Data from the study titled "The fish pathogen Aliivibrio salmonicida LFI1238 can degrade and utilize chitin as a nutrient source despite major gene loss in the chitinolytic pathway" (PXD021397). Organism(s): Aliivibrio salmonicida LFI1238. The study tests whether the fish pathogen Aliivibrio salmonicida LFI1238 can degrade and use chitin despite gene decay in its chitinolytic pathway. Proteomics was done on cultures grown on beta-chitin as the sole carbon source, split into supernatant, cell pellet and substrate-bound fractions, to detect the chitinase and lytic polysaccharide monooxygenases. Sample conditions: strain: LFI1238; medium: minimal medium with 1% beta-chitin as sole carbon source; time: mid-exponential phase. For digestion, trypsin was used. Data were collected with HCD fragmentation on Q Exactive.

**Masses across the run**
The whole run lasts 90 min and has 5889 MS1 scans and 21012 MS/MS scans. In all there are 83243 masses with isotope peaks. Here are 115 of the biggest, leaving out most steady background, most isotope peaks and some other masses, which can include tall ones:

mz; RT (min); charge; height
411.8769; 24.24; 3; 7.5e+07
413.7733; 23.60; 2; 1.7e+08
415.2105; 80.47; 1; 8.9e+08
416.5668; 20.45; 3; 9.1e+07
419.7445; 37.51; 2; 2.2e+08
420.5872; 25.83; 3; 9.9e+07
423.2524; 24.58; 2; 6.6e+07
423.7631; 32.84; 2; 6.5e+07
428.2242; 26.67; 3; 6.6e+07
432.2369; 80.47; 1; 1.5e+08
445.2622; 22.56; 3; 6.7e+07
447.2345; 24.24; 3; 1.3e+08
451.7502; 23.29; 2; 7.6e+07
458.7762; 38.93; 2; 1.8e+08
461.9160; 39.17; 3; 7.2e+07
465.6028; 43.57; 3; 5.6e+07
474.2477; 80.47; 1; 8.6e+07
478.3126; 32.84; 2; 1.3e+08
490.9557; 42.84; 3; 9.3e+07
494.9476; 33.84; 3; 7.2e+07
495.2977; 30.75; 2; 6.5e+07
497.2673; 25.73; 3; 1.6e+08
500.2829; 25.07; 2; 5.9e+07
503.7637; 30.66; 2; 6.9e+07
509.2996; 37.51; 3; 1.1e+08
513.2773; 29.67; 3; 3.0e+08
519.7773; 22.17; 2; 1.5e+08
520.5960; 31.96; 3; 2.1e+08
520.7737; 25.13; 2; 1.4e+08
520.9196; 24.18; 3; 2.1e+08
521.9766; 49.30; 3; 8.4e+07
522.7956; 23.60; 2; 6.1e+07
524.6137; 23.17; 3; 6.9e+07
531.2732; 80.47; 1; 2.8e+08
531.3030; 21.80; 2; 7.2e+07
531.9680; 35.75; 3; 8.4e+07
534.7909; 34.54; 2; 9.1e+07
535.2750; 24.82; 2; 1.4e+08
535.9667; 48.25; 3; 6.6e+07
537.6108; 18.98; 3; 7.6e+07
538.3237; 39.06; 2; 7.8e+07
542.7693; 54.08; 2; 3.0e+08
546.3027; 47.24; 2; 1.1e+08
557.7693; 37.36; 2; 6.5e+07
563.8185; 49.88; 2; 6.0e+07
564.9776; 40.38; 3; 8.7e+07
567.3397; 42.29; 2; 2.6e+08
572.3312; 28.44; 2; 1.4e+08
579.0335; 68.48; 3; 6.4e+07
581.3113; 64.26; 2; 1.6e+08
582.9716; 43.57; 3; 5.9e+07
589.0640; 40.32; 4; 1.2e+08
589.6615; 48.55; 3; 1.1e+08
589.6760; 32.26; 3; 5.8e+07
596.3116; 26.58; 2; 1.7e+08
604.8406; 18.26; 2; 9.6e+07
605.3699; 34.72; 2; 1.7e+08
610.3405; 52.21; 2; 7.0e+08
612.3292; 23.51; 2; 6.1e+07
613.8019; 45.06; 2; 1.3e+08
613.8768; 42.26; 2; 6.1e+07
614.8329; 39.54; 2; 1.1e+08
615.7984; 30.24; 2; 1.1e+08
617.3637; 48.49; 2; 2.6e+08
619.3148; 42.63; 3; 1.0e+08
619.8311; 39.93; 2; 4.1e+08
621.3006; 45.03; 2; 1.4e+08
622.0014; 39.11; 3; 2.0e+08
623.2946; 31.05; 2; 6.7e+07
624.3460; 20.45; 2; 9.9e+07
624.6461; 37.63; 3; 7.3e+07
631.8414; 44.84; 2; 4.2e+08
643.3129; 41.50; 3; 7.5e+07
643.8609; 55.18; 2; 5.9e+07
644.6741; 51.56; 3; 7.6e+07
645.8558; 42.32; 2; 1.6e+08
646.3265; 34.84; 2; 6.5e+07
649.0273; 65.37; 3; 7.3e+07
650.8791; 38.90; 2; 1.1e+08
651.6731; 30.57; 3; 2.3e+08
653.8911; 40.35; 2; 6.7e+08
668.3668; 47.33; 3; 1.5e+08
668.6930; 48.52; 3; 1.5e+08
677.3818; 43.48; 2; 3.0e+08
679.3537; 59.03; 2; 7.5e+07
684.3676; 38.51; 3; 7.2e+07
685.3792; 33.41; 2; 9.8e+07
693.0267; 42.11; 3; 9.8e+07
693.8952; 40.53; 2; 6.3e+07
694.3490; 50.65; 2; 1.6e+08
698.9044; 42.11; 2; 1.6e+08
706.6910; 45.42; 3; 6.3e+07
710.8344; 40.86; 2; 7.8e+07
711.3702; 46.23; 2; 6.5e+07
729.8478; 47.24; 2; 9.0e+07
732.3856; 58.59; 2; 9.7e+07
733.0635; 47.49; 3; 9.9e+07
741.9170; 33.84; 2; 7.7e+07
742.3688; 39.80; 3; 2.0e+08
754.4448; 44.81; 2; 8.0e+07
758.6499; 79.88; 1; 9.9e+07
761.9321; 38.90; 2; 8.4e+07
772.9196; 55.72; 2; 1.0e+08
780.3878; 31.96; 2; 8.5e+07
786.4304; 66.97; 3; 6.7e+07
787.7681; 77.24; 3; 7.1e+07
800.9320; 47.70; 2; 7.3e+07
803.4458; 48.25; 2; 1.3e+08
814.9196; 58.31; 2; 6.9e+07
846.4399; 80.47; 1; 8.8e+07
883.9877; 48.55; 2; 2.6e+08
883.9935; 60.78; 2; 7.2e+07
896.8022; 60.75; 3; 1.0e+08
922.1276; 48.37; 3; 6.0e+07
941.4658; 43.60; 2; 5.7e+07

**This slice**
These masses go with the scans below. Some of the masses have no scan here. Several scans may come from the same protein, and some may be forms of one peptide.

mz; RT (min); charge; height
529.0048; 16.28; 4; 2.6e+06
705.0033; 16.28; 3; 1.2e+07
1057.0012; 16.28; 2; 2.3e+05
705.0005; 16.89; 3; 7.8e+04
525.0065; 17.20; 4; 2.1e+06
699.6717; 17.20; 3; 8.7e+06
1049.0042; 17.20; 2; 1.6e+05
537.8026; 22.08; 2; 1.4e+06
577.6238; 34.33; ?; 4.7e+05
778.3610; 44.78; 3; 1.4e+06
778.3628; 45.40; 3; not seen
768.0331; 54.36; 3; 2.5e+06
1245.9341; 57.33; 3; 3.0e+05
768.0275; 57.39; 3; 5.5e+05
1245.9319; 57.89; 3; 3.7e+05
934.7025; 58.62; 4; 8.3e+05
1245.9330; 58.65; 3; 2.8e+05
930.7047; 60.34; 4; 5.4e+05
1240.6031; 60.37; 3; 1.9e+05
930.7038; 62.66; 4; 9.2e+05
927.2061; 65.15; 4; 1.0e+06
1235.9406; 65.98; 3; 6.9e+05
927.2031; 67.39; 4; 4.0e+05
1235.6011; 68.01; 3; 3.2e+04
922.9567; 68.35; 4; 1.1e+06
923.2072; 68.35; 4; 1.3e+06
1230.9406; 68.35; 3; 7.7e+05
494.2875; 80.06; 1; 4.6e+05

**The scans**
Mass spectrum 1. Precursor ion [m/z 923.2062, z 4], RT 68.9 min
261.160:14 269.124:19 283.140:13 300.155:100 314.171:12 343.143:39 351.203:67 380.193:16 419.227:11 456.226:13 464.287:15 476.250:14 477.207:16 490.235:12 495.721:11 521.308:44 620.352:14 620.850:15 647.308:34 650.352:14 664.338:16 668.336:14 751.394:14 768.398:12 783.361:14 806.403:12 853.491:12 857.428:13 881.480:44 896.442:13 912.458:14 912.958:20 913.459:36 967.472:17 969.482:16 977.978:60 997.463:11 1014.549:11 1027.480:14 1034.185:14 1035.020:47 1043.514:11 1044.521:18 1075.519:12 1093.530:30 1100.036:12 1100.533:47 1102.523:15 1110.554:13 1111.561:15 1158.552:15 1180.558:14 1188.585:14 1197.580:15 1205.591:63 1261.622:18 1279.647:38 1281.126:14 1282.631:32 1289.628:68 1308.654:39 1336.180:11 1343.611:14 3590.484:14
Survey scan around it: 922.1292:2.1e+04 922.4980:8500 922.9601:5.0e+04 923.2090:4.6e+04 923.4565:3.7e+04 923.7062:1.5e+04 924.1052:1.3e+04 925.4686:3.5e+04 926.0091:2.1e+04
Candidate peptides:
1) GELFGPNGPQLPAPNMLMMDRIPLMSETEGLFGK selected as M+2 0.80
2) GELFGPN(+0.98)GPQLPAPNMLMMDRIPLMSETEGLFGK selected as M+1 0.05
Fragment ions under the best match: {"b3": 300.155, "y23++": 1289.628, "y3": 351.203, "y21++": 1205.591, "y17++": 977.978, "y19++ 13C": 1100.533, "y5": 521.308, "int(PNM)": 343.143, "y12": 1308.654, "y16++ 13C2": 913.459, "b11-NH3": 1093.530, "y16++ 13C": 912.958, "int(GPN)": 269.124, "b13-NH3": 1261.622, "y9": 967.472, "int(PAPN)": 380.193, "a10": 969.482, "y4": 464.287, "b11 13C": 1111.561, "y6": 650.352, "y5++": 261.160, "y7": 751.394, "y16++": 912.458, "y23-NH3++": 1281.126, "b11": 1110.554, "int(GPQ)": 283.140, "int(PNML)": 456.226, "y19++": 1100.036, "b10": 997.463}

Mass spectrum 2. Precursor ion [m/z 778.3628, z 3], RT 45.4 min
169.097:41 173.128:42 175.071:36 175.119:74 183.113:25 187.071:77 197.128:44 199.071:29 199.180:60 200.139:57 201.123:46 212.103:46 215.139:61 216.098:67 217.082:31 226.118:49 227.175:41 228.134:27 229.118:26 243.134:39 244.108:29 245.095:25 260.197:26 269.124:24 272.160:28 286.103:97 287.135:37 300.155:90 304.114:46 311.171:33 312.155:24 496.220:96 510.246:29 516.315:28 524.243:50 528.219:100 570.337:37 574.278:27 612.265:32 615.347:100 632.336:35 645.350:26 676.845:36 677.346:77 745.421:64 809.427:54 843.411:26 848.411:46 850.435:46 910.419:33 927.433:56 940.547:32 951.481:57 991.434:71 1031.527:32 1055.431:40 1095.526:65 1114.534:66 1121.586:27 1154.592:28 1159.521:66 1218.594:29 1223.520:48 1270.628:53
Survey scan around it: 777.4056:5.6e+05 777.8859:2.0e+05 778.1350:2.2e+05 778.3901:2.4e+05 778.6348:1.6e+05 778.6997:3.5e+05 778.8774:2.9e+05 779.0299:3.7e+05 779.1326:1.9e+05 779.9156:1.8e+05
Candidate peptides:
1) GELFGPNGPQLPAPNM(+15.99)LM(+31.99)MDR 0.20
2) GELFGPNGPQLPAPNM(+15.99)LMM(+31.99)DR 0.10
3) GELFGPNGPQLPAPNMLM(+31.99)M(+15.99)DR 0.10
Fragment ions under the best match: {"y8++": 528.219, "y8-CH4SO++": 496.220, "b3": 300.155, "b2": 187.071, "y1": 175.119, "y8-CH4SO": 991.434, "y10-CH4SO": 1159.521, "y10": 1223.520, "y8": 1055.431, "y10++": 612.265, "a3": 272.160}

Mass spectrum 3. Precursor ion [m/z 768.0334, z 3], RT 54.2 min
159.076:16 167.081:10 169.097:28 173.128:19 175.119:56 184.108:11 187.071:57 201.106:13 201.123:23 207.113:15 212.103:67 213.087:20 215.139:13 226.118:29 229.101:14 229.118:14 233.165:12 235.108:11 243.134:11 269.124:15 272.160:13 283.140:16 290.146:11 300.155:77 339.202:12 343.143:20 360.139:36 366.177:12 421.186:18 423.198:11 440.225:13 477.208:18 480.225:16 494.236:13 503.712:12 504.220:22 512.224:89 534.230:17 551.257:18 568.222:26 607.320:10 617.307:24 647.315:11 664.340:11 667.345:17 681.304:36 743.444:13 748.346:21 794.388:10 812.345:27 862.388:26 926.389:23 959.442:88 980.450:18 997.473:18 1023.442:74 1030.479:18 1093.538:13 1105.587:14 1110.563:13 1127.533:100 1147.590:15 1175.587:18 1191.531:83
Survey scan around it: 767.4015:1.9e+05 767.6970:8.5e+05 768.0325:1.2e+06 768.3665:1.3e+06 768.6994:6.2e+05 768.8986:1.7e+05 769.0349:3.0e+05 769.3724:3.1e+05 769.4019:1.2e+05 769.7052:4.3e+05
Candidate peptides:
1) GELFGPNGPQLPAPNMLM(+15.99)MDR selected as M+1 0.95
Fragment ions: {"y10-CH4SO": 1127.533, "y8++": 512.224, "y8-CH4SO": 959.442, "y10": 1191.531, "b3": 300.155, "y8": 1023.442, "int(PN)": 212.103, "b2": 187.071, "y1": 175.119, "y5": 681.304, "int(PQ)": 226.118, "int(PA)": 169.097, "y6": 812.345, "y4": 568.222, "y7-CH4SO": 862.388, "y5-CH4SO": 617.307, "y7": 926.389, "y4-CH4SO": 504.220, "y6-CH4SO": 748.346, "int(PNM)": 343.143, "y3": 421.186, "b10": 997.473, "b10-NH3": 980.450, "y9-CH4SO": 1030.479, "a2": 159.076, "int(GPQ)": 283.140, "y8-CH4SO++": 480.225, "int(GPN)": 269.124, "int(PNGPQ)": 494.236, "int(EL-CO)": 215.139, "b11": 1110.563, "b11-NH3": 1093.538, "a3": 272.160, "y8-NH3++": 503.712, "int(PNGP)": 366.177, "int(PQL)": 339.202, "int(PN-CO)": 184.108, "y2": 290.146, "int(EL)": 243.134, "int(PNGPQL)": 607.320}

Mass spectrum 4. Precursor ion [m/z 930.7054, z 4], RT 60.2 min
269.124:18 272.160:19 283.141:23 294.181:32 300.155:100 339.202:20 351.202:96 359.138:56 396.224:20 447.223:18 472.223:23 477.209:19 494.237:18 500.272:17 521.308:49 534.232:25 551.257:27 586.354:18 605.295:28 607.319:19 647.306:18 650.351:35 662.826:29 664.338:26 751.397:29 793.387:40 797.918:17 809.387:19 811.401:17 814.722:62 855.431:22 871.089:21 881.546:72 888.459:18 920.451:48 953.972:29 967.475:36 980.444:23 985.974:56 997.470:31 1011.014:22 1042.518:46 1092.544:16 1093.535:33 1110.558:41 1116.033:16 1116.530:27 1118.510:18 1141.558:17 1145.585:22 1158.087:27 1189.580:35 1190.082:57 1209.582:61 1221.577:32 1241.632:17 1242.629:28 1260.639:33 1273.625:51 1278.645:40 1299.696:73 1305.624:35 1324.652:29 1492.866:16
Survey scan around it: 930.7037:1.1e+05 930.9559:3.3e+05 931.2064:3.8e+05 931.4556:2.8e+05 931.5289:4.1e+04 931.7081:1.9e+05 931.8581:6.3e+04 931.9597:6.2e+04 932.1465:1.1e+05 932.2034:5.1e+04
Candidate peptides:
1) GELFGPNGPQLPAPNM(+15.99)LMMDRIPLM(+15.99)SETEGLFGK 0.85
Fragment ions: {"b3": 300.155, "y3": 351.202, "y21+++": 814.722, "y11-H2O": 1209.582, "y21-CH4SO++ 13C": 1190.082, "y17++": 985.974, "int(PNM(+15.99))": 359.138, "y23-CH4SO++": 1273.625, "y5": 521.308, "y16++": 920.451, "y18++": 1042.518, "b11": 1110.558, "b13": 1278.645, "y9": 967.475, "y23++": 1305.624, "y21-CH4SO++": 1189.580, "y6": 650.351, "b13-H2O": 1260.639, "b11-NH3": 1093.535, "y21++": 1221.577, "b10": 997.470, "y7": 751.397, "y12": 1324.652, "y12++": 662.826, "y17-CH4SO++": 953.972, "y11-H2O++": 605.295, "y19++ 13C": 1116.530, "b10-NH3": 980.444, "int(PNM(+15.99)L)": 472.223, "int(GPQ)": 283.141, "int(PQL)": 339.202, "int(GPQL)": 396.224, "int(PNGPQL)": 607.319, "a3": 272.160, "int(GPN)": 269.124, "b4": 447.223, "int(PNGPQ)": 494.237, "y16-CH4SO++": 888.459, "b11-H2O": 1092.544, "y19++": 1116.033}

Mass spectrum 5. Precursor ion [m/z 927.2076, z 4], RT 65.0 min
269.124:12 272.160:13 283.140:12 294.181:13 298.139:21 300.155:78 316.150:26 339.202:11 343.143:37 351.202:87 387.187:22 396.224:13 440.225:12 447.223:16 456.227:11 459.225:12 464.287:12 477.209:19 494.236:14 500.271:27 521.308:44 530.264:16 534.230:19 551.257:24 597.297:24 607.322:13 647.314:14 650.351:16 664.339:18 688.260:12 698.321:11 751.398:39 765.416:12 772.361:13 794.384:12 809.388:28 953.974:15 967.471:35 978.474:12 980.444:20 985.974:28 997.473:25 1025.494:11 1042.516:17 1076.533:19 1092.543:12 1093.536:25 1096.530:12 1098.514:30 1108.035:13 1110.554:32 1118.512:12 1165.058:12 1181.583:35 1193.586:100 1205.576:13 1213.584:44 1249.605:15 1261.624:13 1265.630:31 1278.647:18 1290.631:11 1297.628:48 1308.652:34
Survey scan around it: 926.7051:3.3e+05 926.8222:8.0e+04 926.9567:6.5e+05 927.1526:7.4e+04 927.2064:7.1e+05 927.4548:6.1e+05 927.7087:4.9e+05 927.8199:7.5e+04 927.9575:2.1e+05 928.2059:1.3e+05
Candidate peptides:
1) GELFGPNGPQLPAPNMLMM(+15.99)DRIPLMSETEGLFGK selected as M+2 0.50
2) GELFGPNGPQLPAPNMLM(+15.99)MDRIPLMSETEGLFGK selected as M+2 0.45
Fragment ions under the best match: {"y11-H2O": 1193.586, "y3": 351.202, "b3": 300.155, "y23++": 1297.628, "y5": 521.308, "y21++": 1213.584, "y7": 751.398, "int(PNM)": 343.143, "y21-CH4SO++": 1181.583, "y9": 967.471, "y12": 1308.652, "b11": 1110.554, "y23-CH4SO++": 1265.630, "y10": 1098.514, "y21+++": 809.388, "y17++": 985.974, "b11-NH3": 1093.536, "b10": 997.473, "y11-H2O++": 597.297, "b10-NH3": 980.444, "b13": 1278.647, "y18++": 1042.516, "b4": 447.223, "y6": 650.351, "y17-CH4SO++": 953.974, "int(PNGPQ)": 494.236, "int(GPQL)": 396.224, "b8": 772.361, "b13-NH3": 1261.624, "int(PNGPQL)": 607.322, "a3": 272.160, "y19++": 1108.035, "y20++": 1165.058, "int(GPN)": 269.124, "b11-H2O": 1092.543, "int(GPQ)": 283.140, "y4": 464.287, "b7-NH3": 698.321, "y12-H2O": 1290.631, "int(PQL)": 339.202, "int(PNML)": 456.227}

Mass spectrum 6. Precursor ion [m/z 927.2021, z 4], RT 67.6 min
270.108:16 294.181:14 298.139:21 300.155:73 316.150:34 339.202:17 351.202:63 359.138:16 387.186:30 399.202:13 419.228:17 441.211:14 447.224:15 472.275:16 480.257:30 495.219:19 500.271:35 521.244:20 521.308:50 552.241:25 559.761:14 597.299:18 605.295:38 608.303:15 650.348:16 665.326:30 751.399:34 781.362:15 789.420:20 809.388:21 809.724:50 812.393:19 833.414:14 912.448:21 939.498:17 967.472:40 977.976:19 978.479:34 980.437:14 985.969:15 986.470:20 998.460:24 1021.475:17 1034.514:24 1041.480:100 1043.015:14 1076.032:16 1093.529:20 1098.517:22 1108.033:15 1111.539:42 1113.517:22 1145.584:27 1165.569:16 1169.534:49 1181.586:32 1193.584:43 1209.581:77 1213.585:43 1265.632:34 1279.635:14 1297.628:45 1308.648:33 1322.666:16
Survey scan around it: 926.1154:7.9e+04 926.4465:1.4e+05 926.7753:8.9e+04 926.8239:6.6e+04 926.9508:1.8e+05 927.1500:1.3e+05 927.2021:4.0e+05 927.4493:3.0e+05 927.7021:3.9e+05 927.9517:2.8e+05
Candidate peptides:
1) GELFGPN(+0.98)GPQLPAPNM(+15.99)LMMDRIPLMSETEGLFGK selected as M+1 0.85
Fragment ions: {"b3": 300.155, "y3": 351.202, "y5": 521.308, "y21+++ 13C": 809.724, "y23++": 1297.628, "y21++": 1213.585, "y11-H2O": 1193.584, "b11": 1111.539, "y9": 967.472, "y7": 751.399, "y17++ 13C": 978.479, "y23-CH4SO++": 1265.632, "y12": 1308.648, "y21-CH4SO++": 1181.586, "b10": 998.460, "y18++": 1034.514, "y10": 1098.517, "y21+++": 809.388, "y16++": 912.448, "b11-H2O": 1093.529, "y14++": 789.420, "y17++": 977.976, "int(PN(+0.98)GPQ)": 495.219, "y11-H2O++": 597.299, "a4": 419.228, "int(PQL)": 339.202, "int(GPN(+0.98))": 270.108, "y19-CH4SO++": 1076.032, "int(PNM(+15.99))": 359.138, "y6": 650.348, "b4": 447.224, "int(PN(+0.98)GPQL)": 608.303, "y19++": 1108.033, "b13": 1279.635, "b10-H2O": 980.437}

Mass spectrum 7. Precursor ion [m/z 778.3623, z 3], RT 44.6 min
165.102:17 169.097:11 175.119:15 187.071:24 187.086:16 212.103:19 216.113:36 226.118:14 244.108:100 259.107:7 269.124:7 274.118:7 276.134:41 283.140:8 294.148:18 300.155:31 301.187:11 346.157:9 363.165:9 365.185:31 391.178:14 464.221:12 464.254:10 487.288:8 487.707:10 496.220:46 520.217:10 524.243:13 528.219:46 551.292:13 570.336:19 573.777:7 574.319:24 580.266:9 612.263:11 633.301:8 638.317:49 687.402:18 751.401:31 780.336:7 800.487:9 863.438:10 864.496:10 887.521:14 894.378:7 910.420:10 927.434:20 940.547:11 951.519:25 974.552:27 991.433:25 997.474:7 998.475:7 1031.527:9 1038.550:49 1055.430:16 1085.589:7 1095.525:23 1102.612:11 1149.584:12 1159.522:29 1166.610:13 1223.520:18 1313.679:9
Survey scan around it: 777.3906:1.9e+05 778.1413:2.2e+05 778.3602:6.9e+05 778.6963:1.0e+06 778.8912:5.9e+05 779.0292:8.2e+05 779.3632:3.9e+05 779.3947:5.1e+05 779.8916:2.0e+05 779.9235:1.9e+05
Candidate peptides:
1) GELFGPNGPQLPAPNM(+15.99)LM(+31.99)MDR 0.20
2) GELFGPNGPQLPAPNM(+15.99)LMM(+31.99)DR 0.10
3) GELFGPNGPQLPAPNMLM(+31.99)M(+15.99)DR 0.10
Fragment ions under the best match: {"y8++": 528.219, "y8-CH4SO++": 496.220, "b3": 300.155, "y10-CH4SO": 1159.522, "y8-CH4SO": 991.433, "b2": 187.071, "y10": 1223.520, "y8": 1055.430, "y1": 175.119, "y10++": 612.263, "y10-CH4SO++": 580.266, "y6-CH4SO": 780.336, "b10 13C": 998.475, "y7-CH4SO": 894.378, "b10": 997.474}

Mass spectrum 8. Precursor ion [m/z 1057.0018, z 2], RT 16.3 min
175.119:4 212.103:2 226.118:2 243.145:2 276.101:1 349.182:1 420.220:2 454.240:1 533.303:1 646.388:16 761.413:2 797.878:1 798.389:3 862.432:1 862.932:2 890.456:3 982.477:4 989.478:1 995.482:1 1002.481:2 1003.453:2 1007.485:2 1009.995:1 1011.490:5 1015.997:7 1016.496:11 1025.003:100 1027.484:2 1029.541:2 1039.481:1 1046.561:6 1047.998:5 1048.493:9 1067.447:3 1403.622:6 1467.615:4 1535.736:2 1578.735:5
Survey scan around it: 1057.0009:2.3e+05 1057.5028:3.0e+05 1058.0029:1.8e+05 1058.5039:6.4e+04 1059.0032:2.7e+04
Candidate peptides:
1) M(+15.99)QNKPSSYDREDLLASSR 0.99
Fragment ions: {"prec-CH4SO++": 1025.003, "y6": 646.388, "prec-NH3++": 1048.493, "y9": 1046.561, "b12-CH4SO": 1403.622, "y14-NH3": 1578.735, "prec-H2O++": 1047.998, "y1": 175.119, "b12": 1467.615, "b9": 1067.447, "y14++": 798.389, "y8": 890.456, "b9-CH4SO": 1003.453, "b2-CH4SO": 212.103, "y7": 761.413, "y4": 420.220, "y15++ 13C": 862.932, "y5": 533.303, "y3": 349.182, "b2": 276.101, "y15++": 862.432, "b4-CH4SO": 454.240}

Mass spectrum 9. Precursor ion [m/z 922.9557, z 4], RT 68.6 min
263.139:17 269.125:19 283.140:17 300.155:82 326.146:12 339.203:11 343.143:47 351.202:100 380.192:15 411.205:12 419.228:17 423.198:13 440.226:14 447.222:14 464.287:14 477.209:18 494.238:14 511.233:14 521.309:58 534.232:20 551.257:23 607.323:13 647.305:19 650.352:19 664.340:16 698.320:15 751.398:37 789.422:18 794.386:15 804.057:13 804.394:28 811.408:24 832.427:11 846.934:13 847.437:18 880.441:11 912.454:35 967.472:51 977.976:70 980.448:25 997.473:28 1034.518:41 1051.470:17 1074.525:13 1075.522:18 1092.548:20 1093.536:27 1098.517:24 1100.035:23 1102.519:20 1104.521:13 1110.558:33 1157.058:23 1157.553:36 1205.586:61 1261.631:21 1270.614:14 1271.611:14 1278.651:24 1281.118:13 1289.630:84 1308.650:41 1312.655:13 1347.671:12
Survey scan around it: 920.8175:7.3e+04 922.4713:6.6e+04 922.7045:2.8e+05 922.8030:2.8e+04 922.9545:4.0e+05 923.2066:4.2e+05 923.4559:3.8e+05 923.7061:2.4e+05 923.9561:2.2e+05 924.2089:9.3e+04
Candidate peptides:
1) GELFGPNGPQLPAPNMLMMDRIPLMSETEGLFGK selected as M+1 0.99
Fragment ions: {"y3": 351.202, "y23++": 1289.630, "b3": 300.155, "y17++": 977.976, "y21++": 1205.586, "y5": 521.309, "y9": 967.472, "int(PNM)": 343.143, "y18++": 1034.518, "y12": 1308.650, "y7": 751.398, "y20++ 13C": 1157.553, "y16++": 912.454, "b11": 1110.558, "b10": 997.473, "y21+++ 13C": 804.394, "b11-NH3": 1093.536, "b10-NH3": 980.448, "b13": 1278.651, "y10": 1098.517, "y20++": 1157.058, "y19++": 1100.035, "b13-NH3": 1261.631, "b11-H2O": 1092.548, "y6": 650.352, "int(GPN)": 269.125, "y15++ 13C": 847.437, "y14++": 789.422, "int(GPQ)": 283.140, "a4": 419.228, "int(PAPN)": 380.192, "b7-NH3": 698.320, "int(PNGPQ)": 494.238, "b4": 447.222, "int(PAPNM)": 511.233, "y4": 464.287, "int(PNGPQL)": 607.323, "y23-NH3++": 1281.118, "y21+++": 804.057, "y15++": 846.934, "int(GPNG)": 326.146, "int(PQL)": 339.203, "y8": 880.441}

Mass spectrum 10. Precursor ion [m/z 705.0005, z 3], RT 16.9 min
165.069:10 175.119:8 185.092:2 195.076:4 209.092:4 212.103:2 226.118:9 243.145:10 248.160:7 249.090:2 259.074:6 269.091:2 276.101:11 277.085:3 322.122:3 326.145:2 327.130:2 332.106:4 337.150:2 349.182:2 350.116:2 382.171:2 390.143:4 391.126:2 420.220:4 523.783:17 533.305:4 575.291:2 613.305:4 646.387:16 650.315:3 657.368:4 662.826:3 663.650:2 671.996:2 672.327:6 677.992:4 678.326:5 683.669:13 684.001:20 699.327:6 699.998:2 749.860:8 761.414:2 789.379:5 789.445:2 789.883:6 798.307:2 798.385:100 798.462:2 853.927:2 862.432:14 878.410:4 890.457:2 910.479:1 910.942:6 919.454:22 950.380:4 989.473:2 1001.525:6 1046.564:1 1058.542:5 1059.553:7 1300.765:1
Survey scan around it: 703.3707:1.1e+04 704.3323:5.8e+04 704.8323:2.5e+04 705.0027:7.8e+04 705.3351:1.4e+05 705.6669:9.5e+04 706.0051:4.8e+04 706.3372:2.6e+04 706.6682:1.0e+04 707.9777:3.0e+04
The same neutral mass as scan 8, at another charge. Recurring here: scan 8's y4, y5, y6, y7, y8, y9, y14++ and y15++.
Candidate peptides:
1) M(+15.99)QNKPSSYDREDLLASSR 0.90
Fragment ions: {"y14++": 798.385, "y16++": 919.454, "prec-CH4SO+++ 13C": 684.001, "y9++": 523.783, "y6": 646.387, "y15++": 862.432, "prec-CH4SO+++": 683.669, "b2": 276.101, "int(NK)": 243.145, "y1": 175.119, "y13++": 749.860, "b2-NH3": 259.074, "y14-H2O++ 13C": 789.883, "prec-NH3+++": 699.327, "y16-NH3++": 910.942, "y14-H2O++": 789.379, "y16+++": 613.305, "b3": 390.143, "y5": 533.305, "y4": 420.220, "y11++": 662.826, "y7": 761.414, "int(PS)": 185.092, "b2-CH4SO": 212.103, "b3-CH4SO": 326.145, "y15-NH3++": 853.927, "y8": 890.457, "y15+++": 575.291, "y3": 349.182, "y9": 1046.564}

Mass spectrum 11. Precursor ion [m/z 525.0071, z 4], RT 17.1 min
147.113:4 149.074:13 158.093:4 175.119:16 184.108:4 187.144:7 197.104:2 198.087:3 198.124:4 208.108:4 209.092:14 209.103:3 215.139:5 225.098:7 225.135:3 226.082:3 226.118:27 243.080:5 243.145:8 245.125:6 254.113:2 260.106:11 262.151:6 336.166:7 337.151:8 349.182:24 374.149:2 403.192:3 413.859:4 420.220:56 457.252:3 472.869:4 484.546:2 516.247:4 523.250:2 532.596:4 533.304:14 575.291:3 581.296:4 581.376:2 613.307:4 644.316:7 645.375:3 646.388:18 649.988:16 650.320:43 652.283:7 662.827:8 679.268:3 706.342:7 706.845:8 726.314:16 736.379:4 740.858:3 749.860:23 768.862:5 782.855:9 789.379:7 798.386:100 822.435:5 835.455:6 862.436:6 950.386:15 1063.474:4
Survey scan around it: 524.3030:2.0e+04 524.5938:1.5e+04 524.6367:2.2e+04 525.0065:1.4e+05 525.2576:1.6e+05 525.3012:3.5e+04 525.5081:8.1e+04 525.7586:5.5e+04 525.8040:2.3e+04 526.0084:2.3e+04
Compared with scan 10, this peptide measures about 15.98 Da lighter. Shared peaks include that scan's y5, y6, y11++, y13++, y14++, y15++, y15+++ and y16+++.
Candidate peptides:
1) MQNKPSSYDREDLLASSR 0.99
Fragment ions: {"y14++": 798.386, "y4": 420.220, "y3": 349.182, "y13++": 749.860, "y6": 646.388, "b12++": 726.314, "y1": 175.119, "y5": 533.304, "b2": 260.106, "b13++": 782.855, "y12++ 13C": 706.845, "int(NK)": 243.145, "y11++": 662.827, "y12++": 706.342, "y14-H2O++": 789.379, "y15++": 862.436, "y2": 262.151, "y2-NH3": 245.125, "b2-NH3": 243.080, "y1-NH3": 158.093, "y16+++": 613.307, "y14+++": 532.596, "y10++": 581.296, "y15+++": 575.291, "y13-H2O++": 740.858, "b10+++": 403.192, "b12+++": 484.546, "b3": 374.149}

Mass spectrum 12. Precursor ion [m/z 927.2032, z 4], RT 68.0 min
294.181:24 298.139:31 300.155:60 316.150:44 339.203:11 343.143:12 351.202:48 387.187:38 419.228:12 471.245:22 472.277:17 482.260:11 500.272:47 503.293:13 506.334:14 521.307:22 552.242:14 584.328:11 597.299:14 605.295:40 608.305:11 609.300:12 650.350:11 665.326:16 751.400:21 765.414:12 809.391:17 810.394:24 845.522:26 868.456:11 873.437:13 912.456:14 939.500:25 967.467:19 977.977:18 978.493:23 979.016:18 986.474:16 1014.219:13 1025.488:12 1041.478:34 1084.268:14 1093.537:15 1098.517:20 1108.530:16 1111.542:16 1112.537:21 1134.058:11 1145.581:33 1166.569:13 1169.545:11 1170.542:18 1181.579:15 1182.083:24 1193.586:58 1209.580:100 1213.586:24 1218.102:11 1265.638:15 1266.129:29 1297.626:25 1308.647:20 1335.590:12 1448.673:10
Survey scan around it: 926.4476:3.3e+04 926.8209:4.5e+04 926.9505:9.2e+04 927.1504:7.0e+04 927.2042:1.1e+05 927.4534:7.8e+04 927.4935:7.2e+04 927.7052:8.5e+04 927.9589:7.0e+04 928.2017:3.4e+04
Candidate peptides:
1) GELFGPN(+0.98)GPQLPAPNM(+15.99)LMMDRIPLMSETEGLFGK selected as M+1 0.85
Fragment ions: {"b3": 300.155, "y11-H2O": 1193.586, "y3": 351.202, "y23++": 1297.626, "y21++": 1213.586, "y21-CH4SO++ 13C": 1182.083, "y5": 521.307, "b11 13C": 1112.537, "y7": 751.400, "y10": 1098.517, "y12": 1308.647, "y9": 967.467, "y17++": 977.977, "y21+++": 809.391, "b11": 1111.542, "y21-CH4SO++": 1181.579, "b11-H2O": 1093.537, "y11-H2O++": 597.299, "y16++": 912.456, "y6": 650.350, "int(PN(+0.98)GPQL)": 608.305, "int(PQL)": 339.203}

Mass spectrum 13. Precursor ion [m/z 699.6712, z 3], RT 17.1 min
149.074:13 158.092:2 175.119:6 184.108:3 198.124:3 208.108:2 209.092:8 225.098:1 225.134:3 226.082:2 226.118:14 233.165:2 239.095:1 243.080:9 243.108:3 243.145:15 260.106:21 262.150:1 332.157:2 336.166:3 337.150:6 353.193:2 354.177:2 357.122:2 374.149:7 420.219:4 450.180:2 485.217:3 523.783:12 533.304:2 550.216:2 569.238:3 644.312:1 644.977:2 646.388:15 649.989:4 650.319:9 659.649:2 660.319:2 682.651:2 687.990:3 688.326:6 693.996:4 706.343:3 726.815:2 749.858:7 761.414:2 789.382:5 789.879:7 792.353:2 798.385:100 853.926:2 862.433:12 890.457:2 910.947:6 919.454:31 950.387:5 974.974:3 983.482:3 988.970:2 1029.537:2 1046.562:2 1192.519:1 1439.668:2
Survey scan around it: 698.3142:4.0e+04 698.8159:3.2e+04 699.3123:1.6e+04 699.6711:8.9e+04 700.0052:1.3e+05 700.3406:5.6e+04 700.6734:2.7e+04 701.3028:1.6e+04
Same neutral mass as scan 11, at another charge and at about the same time. The peaks in common include scan 11's y2, y4, y5, y6, y12++, y13++, y14++ and y15++.
Candidate peptides:
1) MQNKPSSYDREDLLASSR 0.99
Fragment ions: {"y14++": 798.385, "y16++": 919.454, "b2": 260.106, "y6": 646.388, "int(NK)": 243.145, "y9++": 523.783, "y15++": 862.433, "b2-NH3": 243.080, "y13++": 749.858, "b3": 374.149, "y14-NH3++": 789.879, "y1": 175.119, "y16-NH3++": 910.947, "y14-H2O++": 789.382, "prec-NH3+++": 693.996, "y4": 420.219, "y17-NH3++": 974.974, "y12++": 706.343, "int(QN)": 243.108, "y17++": 983.482, "b4-NH3": 485.217, "y5": 533.304, "y15-NH3++": 853.926, "y8": 890.457, "b3-NH3": 357.122, "y3-NH3": 332.157, "y9-NH3": 1029.537, "int(PSSYD)": 550.216, "y7": 761.414, "y1-NH3": 158.092, "y9": 1046.562, "y2": 262.150}

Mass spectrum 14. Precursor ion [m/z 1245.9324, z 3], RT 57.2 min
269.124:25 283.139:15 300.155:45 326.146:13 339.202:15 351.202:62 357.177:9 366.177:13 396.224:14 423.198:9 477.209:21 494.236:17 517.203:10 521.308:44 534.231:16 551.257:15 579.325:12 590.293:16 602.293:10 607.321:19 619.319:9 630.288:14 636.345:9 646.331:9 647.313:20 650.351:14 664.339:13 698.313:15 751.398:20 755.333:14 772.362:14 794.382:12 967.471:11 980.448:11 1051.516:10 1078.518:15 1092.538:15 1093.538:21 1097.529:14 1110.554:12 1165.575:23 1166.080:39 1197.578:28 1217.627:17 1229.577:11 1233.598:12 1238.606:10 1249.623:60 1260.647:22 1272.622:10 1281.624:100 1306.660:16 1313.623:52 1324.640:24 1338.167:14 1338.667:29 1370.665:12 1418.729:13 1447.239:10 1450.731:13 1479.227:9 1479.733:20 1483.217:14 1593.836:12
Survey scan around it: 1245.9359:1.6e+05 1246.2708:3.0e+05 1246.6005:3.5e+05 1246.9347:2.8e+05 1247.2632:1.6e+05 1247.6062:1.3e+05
Candidate peptides:
1) GELFGPNGPQLPAPNMLM(+31.99)MDRIPLM(+15.99)SETEGLFGK 0.15
2) GELFGPNGPQLPAPNM(+31.99)LMMDRIPLM(+15.99)SETEGLFGK 0.10
3) GELFGPNGPQLPAPNMLMM(+31.99)DRIPLM(+15.99)SETEGLFGK 0.10
Fragment ions under the best match: {"y23-CH4SO++": 1281.624, "y3": 351.202, "y23++": 1313.623, "b3": 300.155, "y5": 521.308, "b22-H2O++": 1197.578, "int(GPN)": 269.124, "y12": 1324.640, "b13-H2O": 1260.647, "b11-NH3": 1093.538, "y7": 751.398, "int(PNGPQL)": 607.321, "int(PNGPQ)": 494.236, "int(PQL)": 339.202, "b11-H2O": 1092.538, "int(GPQ)": 283.139, "b7-NH3": 698.313, "int(GPQL)": 396.224, "y6": 650.351, "b8-NH3": 755.333, "b8": 772.362, "int(PNGP)": 366.177, "int(GPNG)": 326.146, "b11": 1110.554, "y14": 1593.836, "y21++": 1229.577, "y9": 967.471, "b10-NH3": 980.448}

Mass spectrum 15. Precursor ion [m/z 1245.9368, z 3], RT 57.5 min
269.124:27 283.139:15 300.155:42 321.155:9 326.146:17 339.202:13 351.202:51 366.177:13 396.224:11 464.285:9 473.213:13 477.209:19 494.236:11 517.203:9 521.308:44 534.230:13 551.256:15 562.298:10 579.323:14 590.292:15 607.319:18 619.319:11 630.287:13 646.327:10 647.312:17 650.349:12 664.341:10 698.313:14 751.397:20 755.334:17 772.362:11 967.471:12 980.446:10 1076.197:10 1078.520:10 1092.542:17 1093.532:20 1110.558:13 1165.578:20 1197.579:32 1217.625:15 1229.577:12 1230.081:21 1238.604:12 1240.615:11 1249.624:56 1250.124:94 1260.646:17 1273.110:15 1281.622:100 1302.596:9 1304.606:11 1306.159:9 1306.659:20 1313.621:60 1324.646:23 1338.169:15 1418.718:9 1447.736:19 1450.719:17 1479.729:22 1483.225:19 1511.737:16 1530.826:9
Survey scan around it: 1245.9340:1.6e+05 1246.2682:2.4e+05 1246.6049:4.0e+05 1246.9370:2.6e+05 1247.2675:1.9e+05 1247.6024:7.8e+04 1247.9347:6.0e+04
Candidate peptides:
1) GELFGPNGPQLPAPNMLM(+31.99)MDRIPLM(+15.99)SETEGLFGK 0.15
2) GELFGPNGPQLPAPNMLMM(+31.99)DRIPLM(+15.99)SETEGLFGK 0.10
3) GELFGPNGPQLPAPNM(+31.99)LMMDRIPLM(+15.99)SETEGLFGK 0.10
Fragment ions under the best match: {"y23-CH4SO++": 1281.622, "y23++": 1313.621, "y3": 351.202, "y5": 521.308, "b3": 300.155, "b22-H2O++": 1197.579, "int(GPN)": 269.124, "y12": 1324.646, "y21++ 13C": 1230.081, "y7": 751.397, "b11-NH3": 1093.532, "int(PNGPQL)": 607.319, "int(GPNG)": 326.146, "b8-NH3": 755.334, "b11-H2O": 1092.542, "b13-H2O": 1260.646, "int(GPQ)": 283.139, "b7-NH3": 698.313, "b11": 1110.558, "int(PQL)": 339.202, "int(PNGP)": 366.177, "y21++": 1229.577, "y9": 967.471, "y6": 650.349, "b8": 772.362, "int(GPQL)": 396.224, "int(PNGPQ)": 494.236, "y23-H2O++": 1304.606, "b10-NH3": 980.446, "y4": 464.285}

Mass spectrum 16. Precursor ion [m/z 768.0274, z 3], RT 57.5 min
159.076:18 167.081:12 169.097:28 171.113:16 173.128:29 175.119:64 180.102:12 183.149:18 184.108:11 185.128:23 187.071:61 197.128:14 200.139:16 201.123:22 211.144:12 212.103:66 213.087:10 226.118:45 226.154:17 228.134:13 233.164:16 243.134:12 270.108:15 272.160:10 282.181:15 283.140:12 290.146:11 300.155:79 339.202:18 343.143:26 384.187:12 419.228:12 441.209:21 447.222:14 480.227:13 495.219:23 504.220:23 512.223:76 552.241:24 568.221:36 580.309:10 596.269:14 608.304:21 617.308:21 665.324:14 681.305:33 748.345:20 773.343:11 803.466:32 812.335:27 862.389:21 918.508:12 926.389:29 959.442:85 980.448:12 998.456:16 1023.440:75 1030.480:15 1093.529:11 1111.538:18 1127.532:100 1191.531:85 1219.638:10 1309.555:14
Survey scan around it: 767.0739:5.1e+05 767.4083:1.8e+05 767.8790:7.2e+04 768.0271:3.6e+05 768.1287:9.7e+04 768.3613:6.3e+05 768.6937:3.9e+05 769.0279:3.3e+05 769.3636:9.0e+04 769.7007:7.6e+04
Candidate peptides:
1) GELFGPN(+0.98)GPQLPAPNMLMM(+15.99)DR 0.95
Fragment ions: {"y10-CH4SO": 1127.532, "y8-CH4SO": 959.442, "y10": 1191.531, "b3": 300.155, "y8++": 512.223, "y8": 1023.440, "int(PN)": 212.103, "y1": 175.119, "b2": 187.071, "int(PQ)": 226.118, "y4": 568.221, "y5": 681.305, "y7": 926.389, "int(PA)": 169.097, "int(PNM)": 343.143, "y4-CH4SO": 504.220, "int(PN(+0.98)GPQ)": 495.219, "int(PN(+0.98)GPQL)": 608.304, "y7-CH4SO": 862.389, "y5-CH4SO": 617.308, "y6-CH4SO": 748.345, "b11": 1111.538, "a2": 159.076, "int(LP-CO)": 183.149, "int(PQL)": 339.202, "b10": 998.456, "y9-CH4SO": 1030.480, "int(LPA)": 282.181, "int(GPN(+0.98))": 270.108, "b4": 447.222, "y10++": 596.269, "y8-CH4SO++": 480.227, "a4": 419.228, "b10-H2O": 980.448, "int(GPQ)": 283.140, "int(LP)": 211.144, "int(EL)": 243.134, "b11-H2O": 1093.529, "y2": 290.146, "b8": 773.343, "int(PN-CO)": 184.108, "a3": 272.160, "int(PN(+0.98))": 213.087}

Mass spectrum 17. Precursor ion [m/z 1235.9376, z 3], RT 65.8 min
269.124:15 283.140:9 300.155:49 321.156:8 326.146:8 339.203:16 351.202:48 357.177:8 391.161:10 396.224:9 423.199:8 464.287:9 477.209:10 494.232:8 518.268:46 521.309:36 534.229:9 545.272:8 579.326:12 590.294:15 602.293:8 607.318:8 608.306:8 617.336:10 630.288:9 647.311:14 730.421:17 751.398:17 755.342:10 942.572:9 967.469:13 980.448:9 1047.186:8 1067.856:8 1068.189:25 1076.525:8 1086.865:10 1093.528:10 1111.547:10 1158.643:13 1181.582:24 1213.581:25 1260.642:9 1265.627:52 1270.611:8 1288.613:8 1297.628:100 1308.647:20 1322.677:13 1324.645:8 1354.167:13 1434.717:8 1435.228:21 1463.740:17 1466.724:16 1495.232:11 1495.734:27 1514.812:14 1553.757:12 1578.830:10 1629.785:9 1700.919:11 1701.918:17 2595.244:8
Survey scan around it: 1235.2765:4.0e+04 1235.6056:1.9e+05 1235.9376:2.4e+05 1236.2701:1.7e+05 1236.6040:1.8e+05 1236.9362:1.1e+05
Candidate peptides:
1) GELFGPN(+0.98)GPQLPAPNMLMM(+15.99)DRIPLMSETEGLFGK selected as M+1 0.85
Fragment ions: {"y23++": 1297.628, "y23-CH4SO++": 1265.627, "b3": 300.155, "y3": 351.202, "y5": 521.309, "y27++ 13C": 1495.734, "y21++": 1213.581, "y21-CH4SO++": 1181.582, "y26-CH4SO++ 13C": 1435.228, "y12": 1308.647, "y7": 751.398, "int(PQL)": 339.203, "y26++": 1466.724, "y9": 967.469, "y24++": 1354.167, "y27++": 1495.232, "b11": 1111.547, "b8-H2O": 755.342, "b11-H2O": 1093.528, "int(GPQL)": 396.224, "y4": 464.287, "int(GPQ)": 283.140, "b10-H2O": 980.448, "y30++": 1629.785, "int(PN(+0.98)GPQL)": 608.306, "y23-H2O++": 1288.613, "y26-CH4SO++": 1434.717}

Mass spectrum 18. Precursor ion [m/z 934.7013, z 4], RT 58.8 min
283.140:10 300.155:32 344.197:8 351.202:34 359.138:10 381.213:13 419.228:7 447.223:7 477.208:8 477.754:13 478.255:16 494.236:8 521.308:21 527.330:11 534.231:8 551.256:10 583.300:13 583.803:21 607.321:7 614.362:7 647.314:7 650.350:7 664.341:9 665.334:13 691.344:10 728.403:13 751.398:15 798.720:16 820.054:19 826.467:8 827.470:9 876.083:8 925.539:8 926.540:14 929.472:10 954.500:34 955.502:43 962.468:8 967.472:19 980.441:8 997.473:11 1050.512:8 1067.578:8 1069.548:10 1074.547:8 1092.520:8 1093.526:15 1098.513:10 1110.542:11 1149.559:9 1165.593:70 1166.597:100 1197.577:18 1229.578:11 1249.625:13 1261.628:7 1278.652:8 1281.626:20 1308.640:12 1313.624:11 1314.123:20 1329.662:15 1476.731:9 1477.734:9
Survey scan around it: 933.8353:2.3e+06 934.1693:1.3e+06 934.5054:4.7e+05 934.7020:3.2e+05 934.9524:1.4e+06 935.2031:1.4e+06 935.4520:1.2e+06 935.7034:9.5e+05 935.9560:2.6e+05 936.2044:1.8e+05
Candidate peptides:
1) GELFGPNGPQLPAPNM(+15.99)LM(+31.99)MDRIPLMSETEGLFGK 0.20
2) GELFGPNGPQLPAPNM(+15.99)LMM(+31.99)DRIPLMSETEGLFGK 0.15
Fragment ions under the best match: {"y3": 351.202, "b3": 300.155, "y5": 521.308, "y23++ 13C": 1314.123, "y23-CH4SO++": 1281.626, "y21+++": 820.054, "y9": 967.472, "y21-CH4SO++": 1197.577, "y7": 751.398, "b11-NH3": 1093.526, "y12": 1308.640, "y23++": 1313.624, "y21++": 1229.578, "b10": 997.473, "y10": 1098.513, "int(GPQ)": 283.140, "int(PNM(+15.99))": 359.138, "b10-NH3": 980.441, "y23+++": 876.083, "y18++": 1050.512, "b13": 1278.652, "int(PNGPQ)": 494.236, "a4": 419.228, "b4": 447.223, "int(PNGPQL)": 607.321, "y6": 650.350, "b13-NH3": 1261.628}

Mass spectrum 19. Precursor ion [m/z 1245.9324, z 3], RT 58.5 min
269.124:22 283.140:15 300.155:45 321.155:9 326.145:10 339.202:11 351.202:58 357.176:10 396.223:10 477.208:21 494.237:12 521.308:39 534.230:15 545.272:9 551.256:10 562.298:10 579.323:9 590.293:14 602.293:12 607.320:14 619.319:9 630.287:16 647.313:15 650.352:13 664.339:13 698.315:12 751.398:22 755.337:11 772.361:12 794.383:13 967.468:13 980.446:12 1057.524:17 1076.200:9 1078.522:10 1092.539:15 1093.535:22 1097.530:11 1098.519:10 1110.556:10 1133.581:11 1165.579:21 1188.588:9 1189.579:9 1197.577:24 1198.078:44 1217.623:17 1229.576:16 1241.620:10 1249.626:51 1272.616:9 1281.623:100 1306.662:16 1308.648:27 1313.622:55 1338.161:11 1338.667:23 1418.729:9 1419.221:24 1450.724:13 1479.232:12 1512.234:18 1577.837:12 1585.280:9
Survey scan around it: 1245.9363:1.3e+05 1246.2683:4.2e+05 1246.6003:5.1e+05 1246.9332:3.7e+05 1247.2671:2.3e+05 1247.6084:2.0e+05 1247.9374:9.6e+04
Candidate peptides:
1) GELFGPNGPQLPAPNM(+15.99)LM(+31.99)MDRIPLMSETEGLFGK 0.15
2) GELFGPNGPQLPAPNMLM(+31.99)M(+15.99)DRIPLMSETEGLFGK 0.10
3) GELFGPNGPQLPAPNM(+15.99)LMM(+31.99)DRIPLMSETEGLFGK 0.10
Fragment ions under the best match: {"y23-CH4SO++": 1281.623, "y3": 351.202, "y23++": 1313.622, "b3": 300.155, "y21-CH4SO++ 13C": 1198.078, "y5": 521.308, "y12": 1308.648, "y21-CH4SO++": 1197.577, "int(GPN)": 269.124, "b11-NH3": 1093.535, "y7": 751.398, "y21++": 1229.576, "b11-H2O": 1092.539, "int(GPQ)": 283.140, "int(PNGPQL)": 607.320, "y9": 967.468, "y6": 650.352, "int(PNGPQ)": 494.237, "b10-NH3": 980.446, "b7-NH3": 698.315, "b8": 772.361, "y14": 1577.837, "int(PQL)": 339.202, "b8-NH3": 755.337, "int(GPQL)": 396.223, "b11": 1110.556, "int(GPNG)": 326.145, "y10": 1098.519}

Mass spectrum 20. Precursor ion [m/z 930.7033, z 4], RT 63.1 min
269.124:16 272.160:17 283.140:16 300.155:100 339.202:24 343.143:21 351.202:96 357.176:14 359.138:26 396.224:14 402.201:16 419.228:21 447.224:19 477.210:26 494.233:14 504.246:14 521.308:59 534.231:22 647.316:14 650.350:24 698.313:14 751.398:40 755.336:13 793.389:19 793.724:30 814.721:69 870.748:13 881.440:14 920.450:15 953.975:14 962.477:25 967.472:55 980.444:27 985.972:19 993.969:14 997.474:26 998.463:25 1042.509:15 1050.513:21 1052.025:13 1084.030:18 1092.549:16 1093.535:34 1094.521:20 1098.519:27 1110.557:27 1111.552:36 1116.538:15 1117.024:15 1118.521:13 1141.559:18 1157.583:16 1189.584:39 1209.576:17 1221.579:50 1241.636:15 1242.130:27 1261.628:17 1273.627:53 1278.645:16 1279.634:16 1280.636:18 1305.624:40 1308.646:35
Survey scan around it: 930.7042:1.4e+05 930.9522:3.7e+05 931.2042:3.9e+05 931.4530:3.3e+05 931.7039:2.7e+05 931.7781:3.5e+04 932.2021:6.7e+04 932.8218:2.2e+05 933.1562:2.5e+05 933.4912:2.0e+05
Same precursor as scan 4, but 3 min later. A modification may sit on another residue here, which would move the fragments between the two sites. Shared peaks include that scan's y5, y6, y7, y9, y16++, y21++, y21+++ and y23++.
Candidate peptides:
1) GELFGPNGPQLPAPNMLM(+15.99)M(+15.99)DRIPLMSETEGLFGK 0.50
2) GELFGPNGPQLPAPNM(+15.99)LMM(+15.99)DRIPLMSETEGLFGK 0.35
Fragment ions under the best match: {"b3": 300.155, "y3": 351.202, "y21+++": 814.721, "y5": 521.308, "y9": 967.472, "y23-CH4SO++": 1273.627, "y21++": 1221.579, "y23++": 1305.624, "y7": 751.398, "y21-CH4SO++": 1189.584, "b11 13C": 1111.552, "y12": 1308.646, "b11-NH3": 1093.535, "b10-NH3": 980.444, "y10": 1098.519, "b11": 1110.557, "b10": 997.474, "int(PQL)": 339.202, "y6": 650.350, "y18++": 1050.513, "a4": 419.228, "int(PNM)": 343.143, "b4": 447.224, "a3": 272.160, "b13-NH3": 1261.628, "b11-H2O": 1092.549, "int(GPQ)": 283.140, "int(GPN)": 269.124, "b13": 1278.645, "y16++": 920.450, "y17++": 993.969, "b5": 504.246, "int(PNGPQ)": 494.233, "int(GPQL)": 396.224, "b7-NH3": 698.313, "y23+++": 870.748, "b8-NH3": 755.336}

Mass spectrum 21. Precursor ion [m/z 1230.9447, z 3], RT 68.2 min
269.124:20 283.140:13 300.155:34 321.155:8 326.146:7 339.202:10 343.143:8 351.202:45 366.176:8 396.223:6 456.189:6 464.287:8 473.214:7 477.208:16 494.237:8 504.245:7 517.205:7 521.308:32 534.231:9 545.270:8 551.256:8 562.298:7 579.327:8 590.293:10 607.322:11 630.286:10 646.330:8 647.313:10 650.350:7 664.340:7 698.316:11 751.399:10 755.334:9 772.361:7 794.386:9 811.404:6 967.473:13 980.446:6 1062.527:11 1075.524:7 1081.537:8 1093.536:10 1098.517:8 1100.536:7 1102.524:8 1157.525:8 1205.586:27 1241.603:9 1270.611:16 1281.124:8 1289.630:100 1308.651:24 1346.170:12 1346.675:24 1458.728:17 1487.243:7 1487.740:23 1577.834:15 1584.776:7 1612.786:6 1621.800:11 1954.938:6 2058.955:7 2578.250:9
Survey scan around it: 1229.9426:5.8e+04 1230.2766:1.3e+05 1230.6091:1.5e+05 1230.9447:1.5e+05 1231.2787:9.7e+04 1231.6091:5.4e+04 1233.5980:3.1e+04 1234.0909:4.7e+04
Candidate peptides:
1) GELFGPNGPQLPAPNMLMMDRIPLMSETEGLFGK selected as M+3 0.98
Fragment ions: {"y23++": 1289.630, "y3": 351.202, "b3": 300.155, "y5": 521.308, "y21++": 1205.586, "y12": 1308.651, "y24++ 13C": 1346.675, "y27++ 13C": 1487.740, "int(GPN)": 269.124, "y26++": 1458.728, "y14": 1577.834, "y9": 967.473, "int(GPQ)": 283.140, "y24++": 1346.170, "int(PNGPQL)": 607.322, "b7-NH3": 698.316, "y7": 751.399, "int(PQL)": 339.202, "b11-NH3": 1093.536, "b8-NH3": 755.334, "y23": 2578.250, "y4": 464.287, "int(PNM)": 343.143, "int(PNGP)": 366.176, "y10": 1098.517, "int(PNGPQ)": 494.237, "y23-NH3++": 1281.124, "int(GPNG)": 326.146, "b8": 772.361, "y27++": 1487.243, "b5": 504.245, "y6": 650.350, "y17": 1954.938, "b10-NH3": 980.446, "int(GPQL)": 396.223}

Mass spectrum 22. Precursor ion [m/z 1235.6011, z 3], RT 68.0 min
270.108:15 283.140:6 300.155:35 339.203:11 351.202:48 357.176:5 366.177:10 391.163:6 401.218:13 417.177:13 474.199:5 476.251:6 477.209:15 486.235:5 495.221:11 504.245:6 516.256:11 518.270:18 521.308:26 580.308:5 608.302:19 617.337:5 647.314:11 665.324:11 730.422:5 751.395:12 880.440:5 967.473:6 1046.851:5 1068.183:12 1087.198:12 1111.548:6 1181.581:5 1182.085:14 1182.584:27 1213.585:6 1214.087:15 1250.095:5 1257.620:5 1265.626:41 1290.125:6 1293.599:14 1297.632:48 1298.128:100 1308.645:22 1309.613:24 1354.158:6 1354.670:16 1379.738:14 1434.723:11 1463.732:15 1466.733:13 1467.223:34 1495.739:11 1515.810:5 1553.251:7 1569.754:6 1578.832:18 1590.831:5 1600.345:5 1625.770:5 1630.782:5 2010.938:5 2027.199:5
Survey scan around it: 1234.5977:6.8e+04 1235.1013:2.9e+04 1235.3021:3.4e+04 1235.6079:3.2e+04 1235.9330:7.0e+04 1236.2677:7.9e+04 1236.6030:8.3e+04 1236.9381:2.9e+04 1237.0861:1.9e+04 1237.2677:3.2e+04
Candidate peptides:
1) GELFGPN(+0.98)GPQLPAPNM(+15.99)LMMDRIPLMSETEGLFGK 0.20
2) GELFGPNGPQ(+0.98)LPAPNM(+15.99)LMMDRIPLMSETEGLFGK 0.15
Fragment ions under the best match: {"y23++ 13C": 1298.128, "y3": 351.202, "y23++": 1297.632, "y23-CH4SO++": 1265.626, "b3": 300.155, "y26++ 13C": 1467.223, "y21-CH4SO++ 13C2": 1182.584, "y5": 521.308, "y12": 1308.645, "int(PN(+0.98)GPQL)": 608.302, "y24++ 13C": 1354.670, "int(GPN(+0.98))": 270.108, "y21++ 13C": 1214.087, "y21-CH4SO++ 13C": 1182.085, "y26++": 1466.733, "int(FGPN(+0.98))": 417.177, "y7": 751.395, "int(PQL)": 339.203, "int(PN(+0.98)GPQ)": 495.221, "int(MDRI)": 516.256, "y26-CH4SO++": 1434.723, "b5": 504.245, "y9": 967.473, "int(GPQ)": 283.140, "b11": 1111.548, "y21++": 1213.585, "a5": 476.251, "y24++": 1354.158, "y21-CH4SO++": 1181.581, "y8": 880.440, "b5-H2O": 486.235}

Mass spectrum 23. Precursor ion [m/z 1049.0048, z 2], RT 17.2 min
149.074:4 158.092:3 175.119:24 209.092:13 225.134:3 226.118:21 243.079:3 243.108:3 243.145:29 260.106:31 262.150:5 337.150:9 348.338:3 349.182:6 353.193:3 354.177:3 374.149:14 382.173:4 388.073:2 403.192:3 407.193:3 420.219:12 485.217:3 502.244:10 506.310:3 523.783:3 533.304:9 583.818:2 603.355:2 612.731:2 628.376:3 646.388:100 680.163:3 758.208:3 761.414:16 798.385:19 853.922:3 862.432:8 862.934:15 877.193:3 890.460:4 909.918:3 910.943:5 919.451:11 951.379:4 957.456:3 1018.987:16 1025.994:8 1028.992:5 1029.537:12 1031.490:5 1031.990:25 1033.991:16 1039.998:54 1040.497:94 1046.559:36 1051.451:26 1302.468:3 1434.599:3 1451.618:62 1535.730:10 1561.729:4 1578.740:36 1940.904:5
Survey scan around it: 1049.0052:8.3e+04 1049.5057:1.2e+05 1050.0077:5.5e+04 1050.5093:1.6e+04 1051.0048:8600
Same neutral mass as scan 13, at another charge and at about the same time. Recurring here: scan 13's y6, y7, y8, y9, y9++, y14++, y15++ and y16++.
Candidate peptides:
1) MQNKPSSYDREDLLASSR 0.99
Fragment ions: {"y6": 646.388, "prec-NH3++": 1040.497, "b12": 1451.618, "prec-H2O++": 1039.998, "y14-NH3": 1578.740, "y9": 1046.559, "b2": 260.106, "int(NK)": 243.145, "b9": 1051.451, "y1": 175.119, "y14++": 798.385, "y7": 761.414, "y15++ 13C": 862.934, "b3": 374.149, "y4": 420.219, "y9-NH3": 1029.537, "y16++": 919.451, "b4": 502.244, "y5": 533.304, "y15++": 862.432, "y3": 349.182, "y16-NH3++": 910.943, "y2": 262.150, "y8": 890.460, "b2-NH3": 243.079, "y4-NH3": 403.192, "b12-NH3": 1434.599, "y15-NH3++": 853.922, "y6-H2O": 628.376, "b16-NH3++": 909.918, "int(QN)": 243.108, "b4-NH3": 485.217, "y9++": 523.783, "y1-NH3": 158.092}

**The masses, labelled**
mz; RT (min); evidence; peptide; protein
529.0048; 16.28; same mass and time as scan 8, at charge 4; M(+15.99)QNKPSSYDREDLLASSR; fabA
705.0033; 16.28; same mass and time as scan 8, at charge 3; M(+15.99)QNKPSSYDREDLLASSR; fabA
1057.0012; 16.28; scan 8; M(+15.99)QNKPSSYDREDLLASSR; fabA
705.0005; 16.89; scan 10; M(+15.99)QNKPSSYDREDLLASSR; fabA
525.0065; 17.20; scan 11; MQNKPSSYDREDLLASSR; fabA
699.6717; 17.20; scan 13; MQNKPSSYDREDLLASSR; fabA
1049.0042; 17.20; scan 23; MQNKPSSYDREDLLASSR; fabA
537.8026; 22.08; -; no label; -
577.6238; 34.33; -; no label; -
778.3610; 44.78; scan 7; GELFGPNGPQLPAPNM(+15.99)LM(+31.99)MDR (only a guess); fabA, if the peptide is right
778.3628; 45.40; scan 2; GELFGPNGPQLPAPNM(+15.99)LM(+31.99)MDR (only a guess); fabA, if the peptide is right
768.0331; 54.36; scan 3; GELFGPNGPQLPAPNMLM(+15.99)MDR selected as M+1; fabA
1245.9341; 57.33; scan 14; GELFGPNGPQLPAPNMLM(+31.99)MDRIPLM(+15.99)SETEGLFGK (only a guess); fabA, if the peptide is right
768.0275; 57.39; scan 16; GELFGPN(+0.98)GPQLPAPNMLMM(+15.99)DR; fabA
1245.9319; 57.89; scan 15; GELFGPNGPQLPAPNMLM(+31.99)MDRIPLM(+15.99)SETEGLFGK (only a guess); fabA, if the peptide is right
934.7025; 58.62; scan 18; GELFGPNGPQLPAPNM(+15.99)LM(+31.99)MDRIPLMSETEGLFGK (only a guess); fabA, if the peptide is right
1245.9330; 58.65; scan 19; GELFGPNGPQLPAPNM(+15.99)LM(+31.99)MDRIPLMSETEGLFGK (only a guess); fabA, if the peptide is right
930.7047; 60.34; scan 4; GELFGPNGPQLPAPNM(+15.99)LMMDRIPLM(+15.99)SETEGLFGK; fabA
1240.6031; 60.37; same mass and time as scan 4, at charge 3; GELFGPNGPQLPAPNM(+15.99)LMMDRIPLM(+15.99)SETEGLFGK; fabA
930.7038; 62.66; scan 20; GELFGPNGPQLPAPNMLM(+15.99)M(+15.99)DRIPLMSETEGLFGK (site uncertain); fabA
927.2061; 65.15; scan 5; GELFGPNGPQLPAPNMLMM(+15.99)DRIPLMSETEGLFGK selected as M+2 (site uncertain); fabA
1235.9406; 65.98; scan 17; GELFGPN(+0.98)GPQLPAPNMLMM(+15.99)DRIPLMSETEGLFGK selected as M+1; fabA
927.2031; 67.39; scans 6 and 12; GELFGPN(+0.98)GPQLPAPNM(+15.99)LMMDRIPLMSETEGLFGK selected as M+1; fabA
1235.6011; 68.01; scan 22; GELFGPN(+0.98)GPQLPAPNM(+15.99)LMMDRIPLMSETEGLFGK (only a guess); fabA, if the peptide is right
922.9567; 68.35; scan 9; GELFGPNGPQLPAPNMLMMDRIPLMSETEGLFGK selected as M+1; fabA
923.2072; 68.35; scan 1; GELFGPNGPQLPAPNMLMMDRIPLMSETEGLFGK selected as M+2 (uncertain); fabA
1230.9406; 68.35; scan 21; GELFGPNGPQLPAPNMLMMDRIPLMSETEGLFGK selected as M+3; fabA
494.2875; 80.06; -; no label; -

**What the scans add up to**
- Scans 1, 3, 4, 5, 6, 8, 9, 10, 11, 12, 13, 16, 17, 20, 21 and 23: 3 peptides of 3-hydroxydecanoyl-[acyl-carrier-protein] dehydratase (fabA, B6ELS3). These scans cover residues 1-52 of its 172 residues. Scans 2, 7, 14, 15, 18, 19 and 22 may belong here too.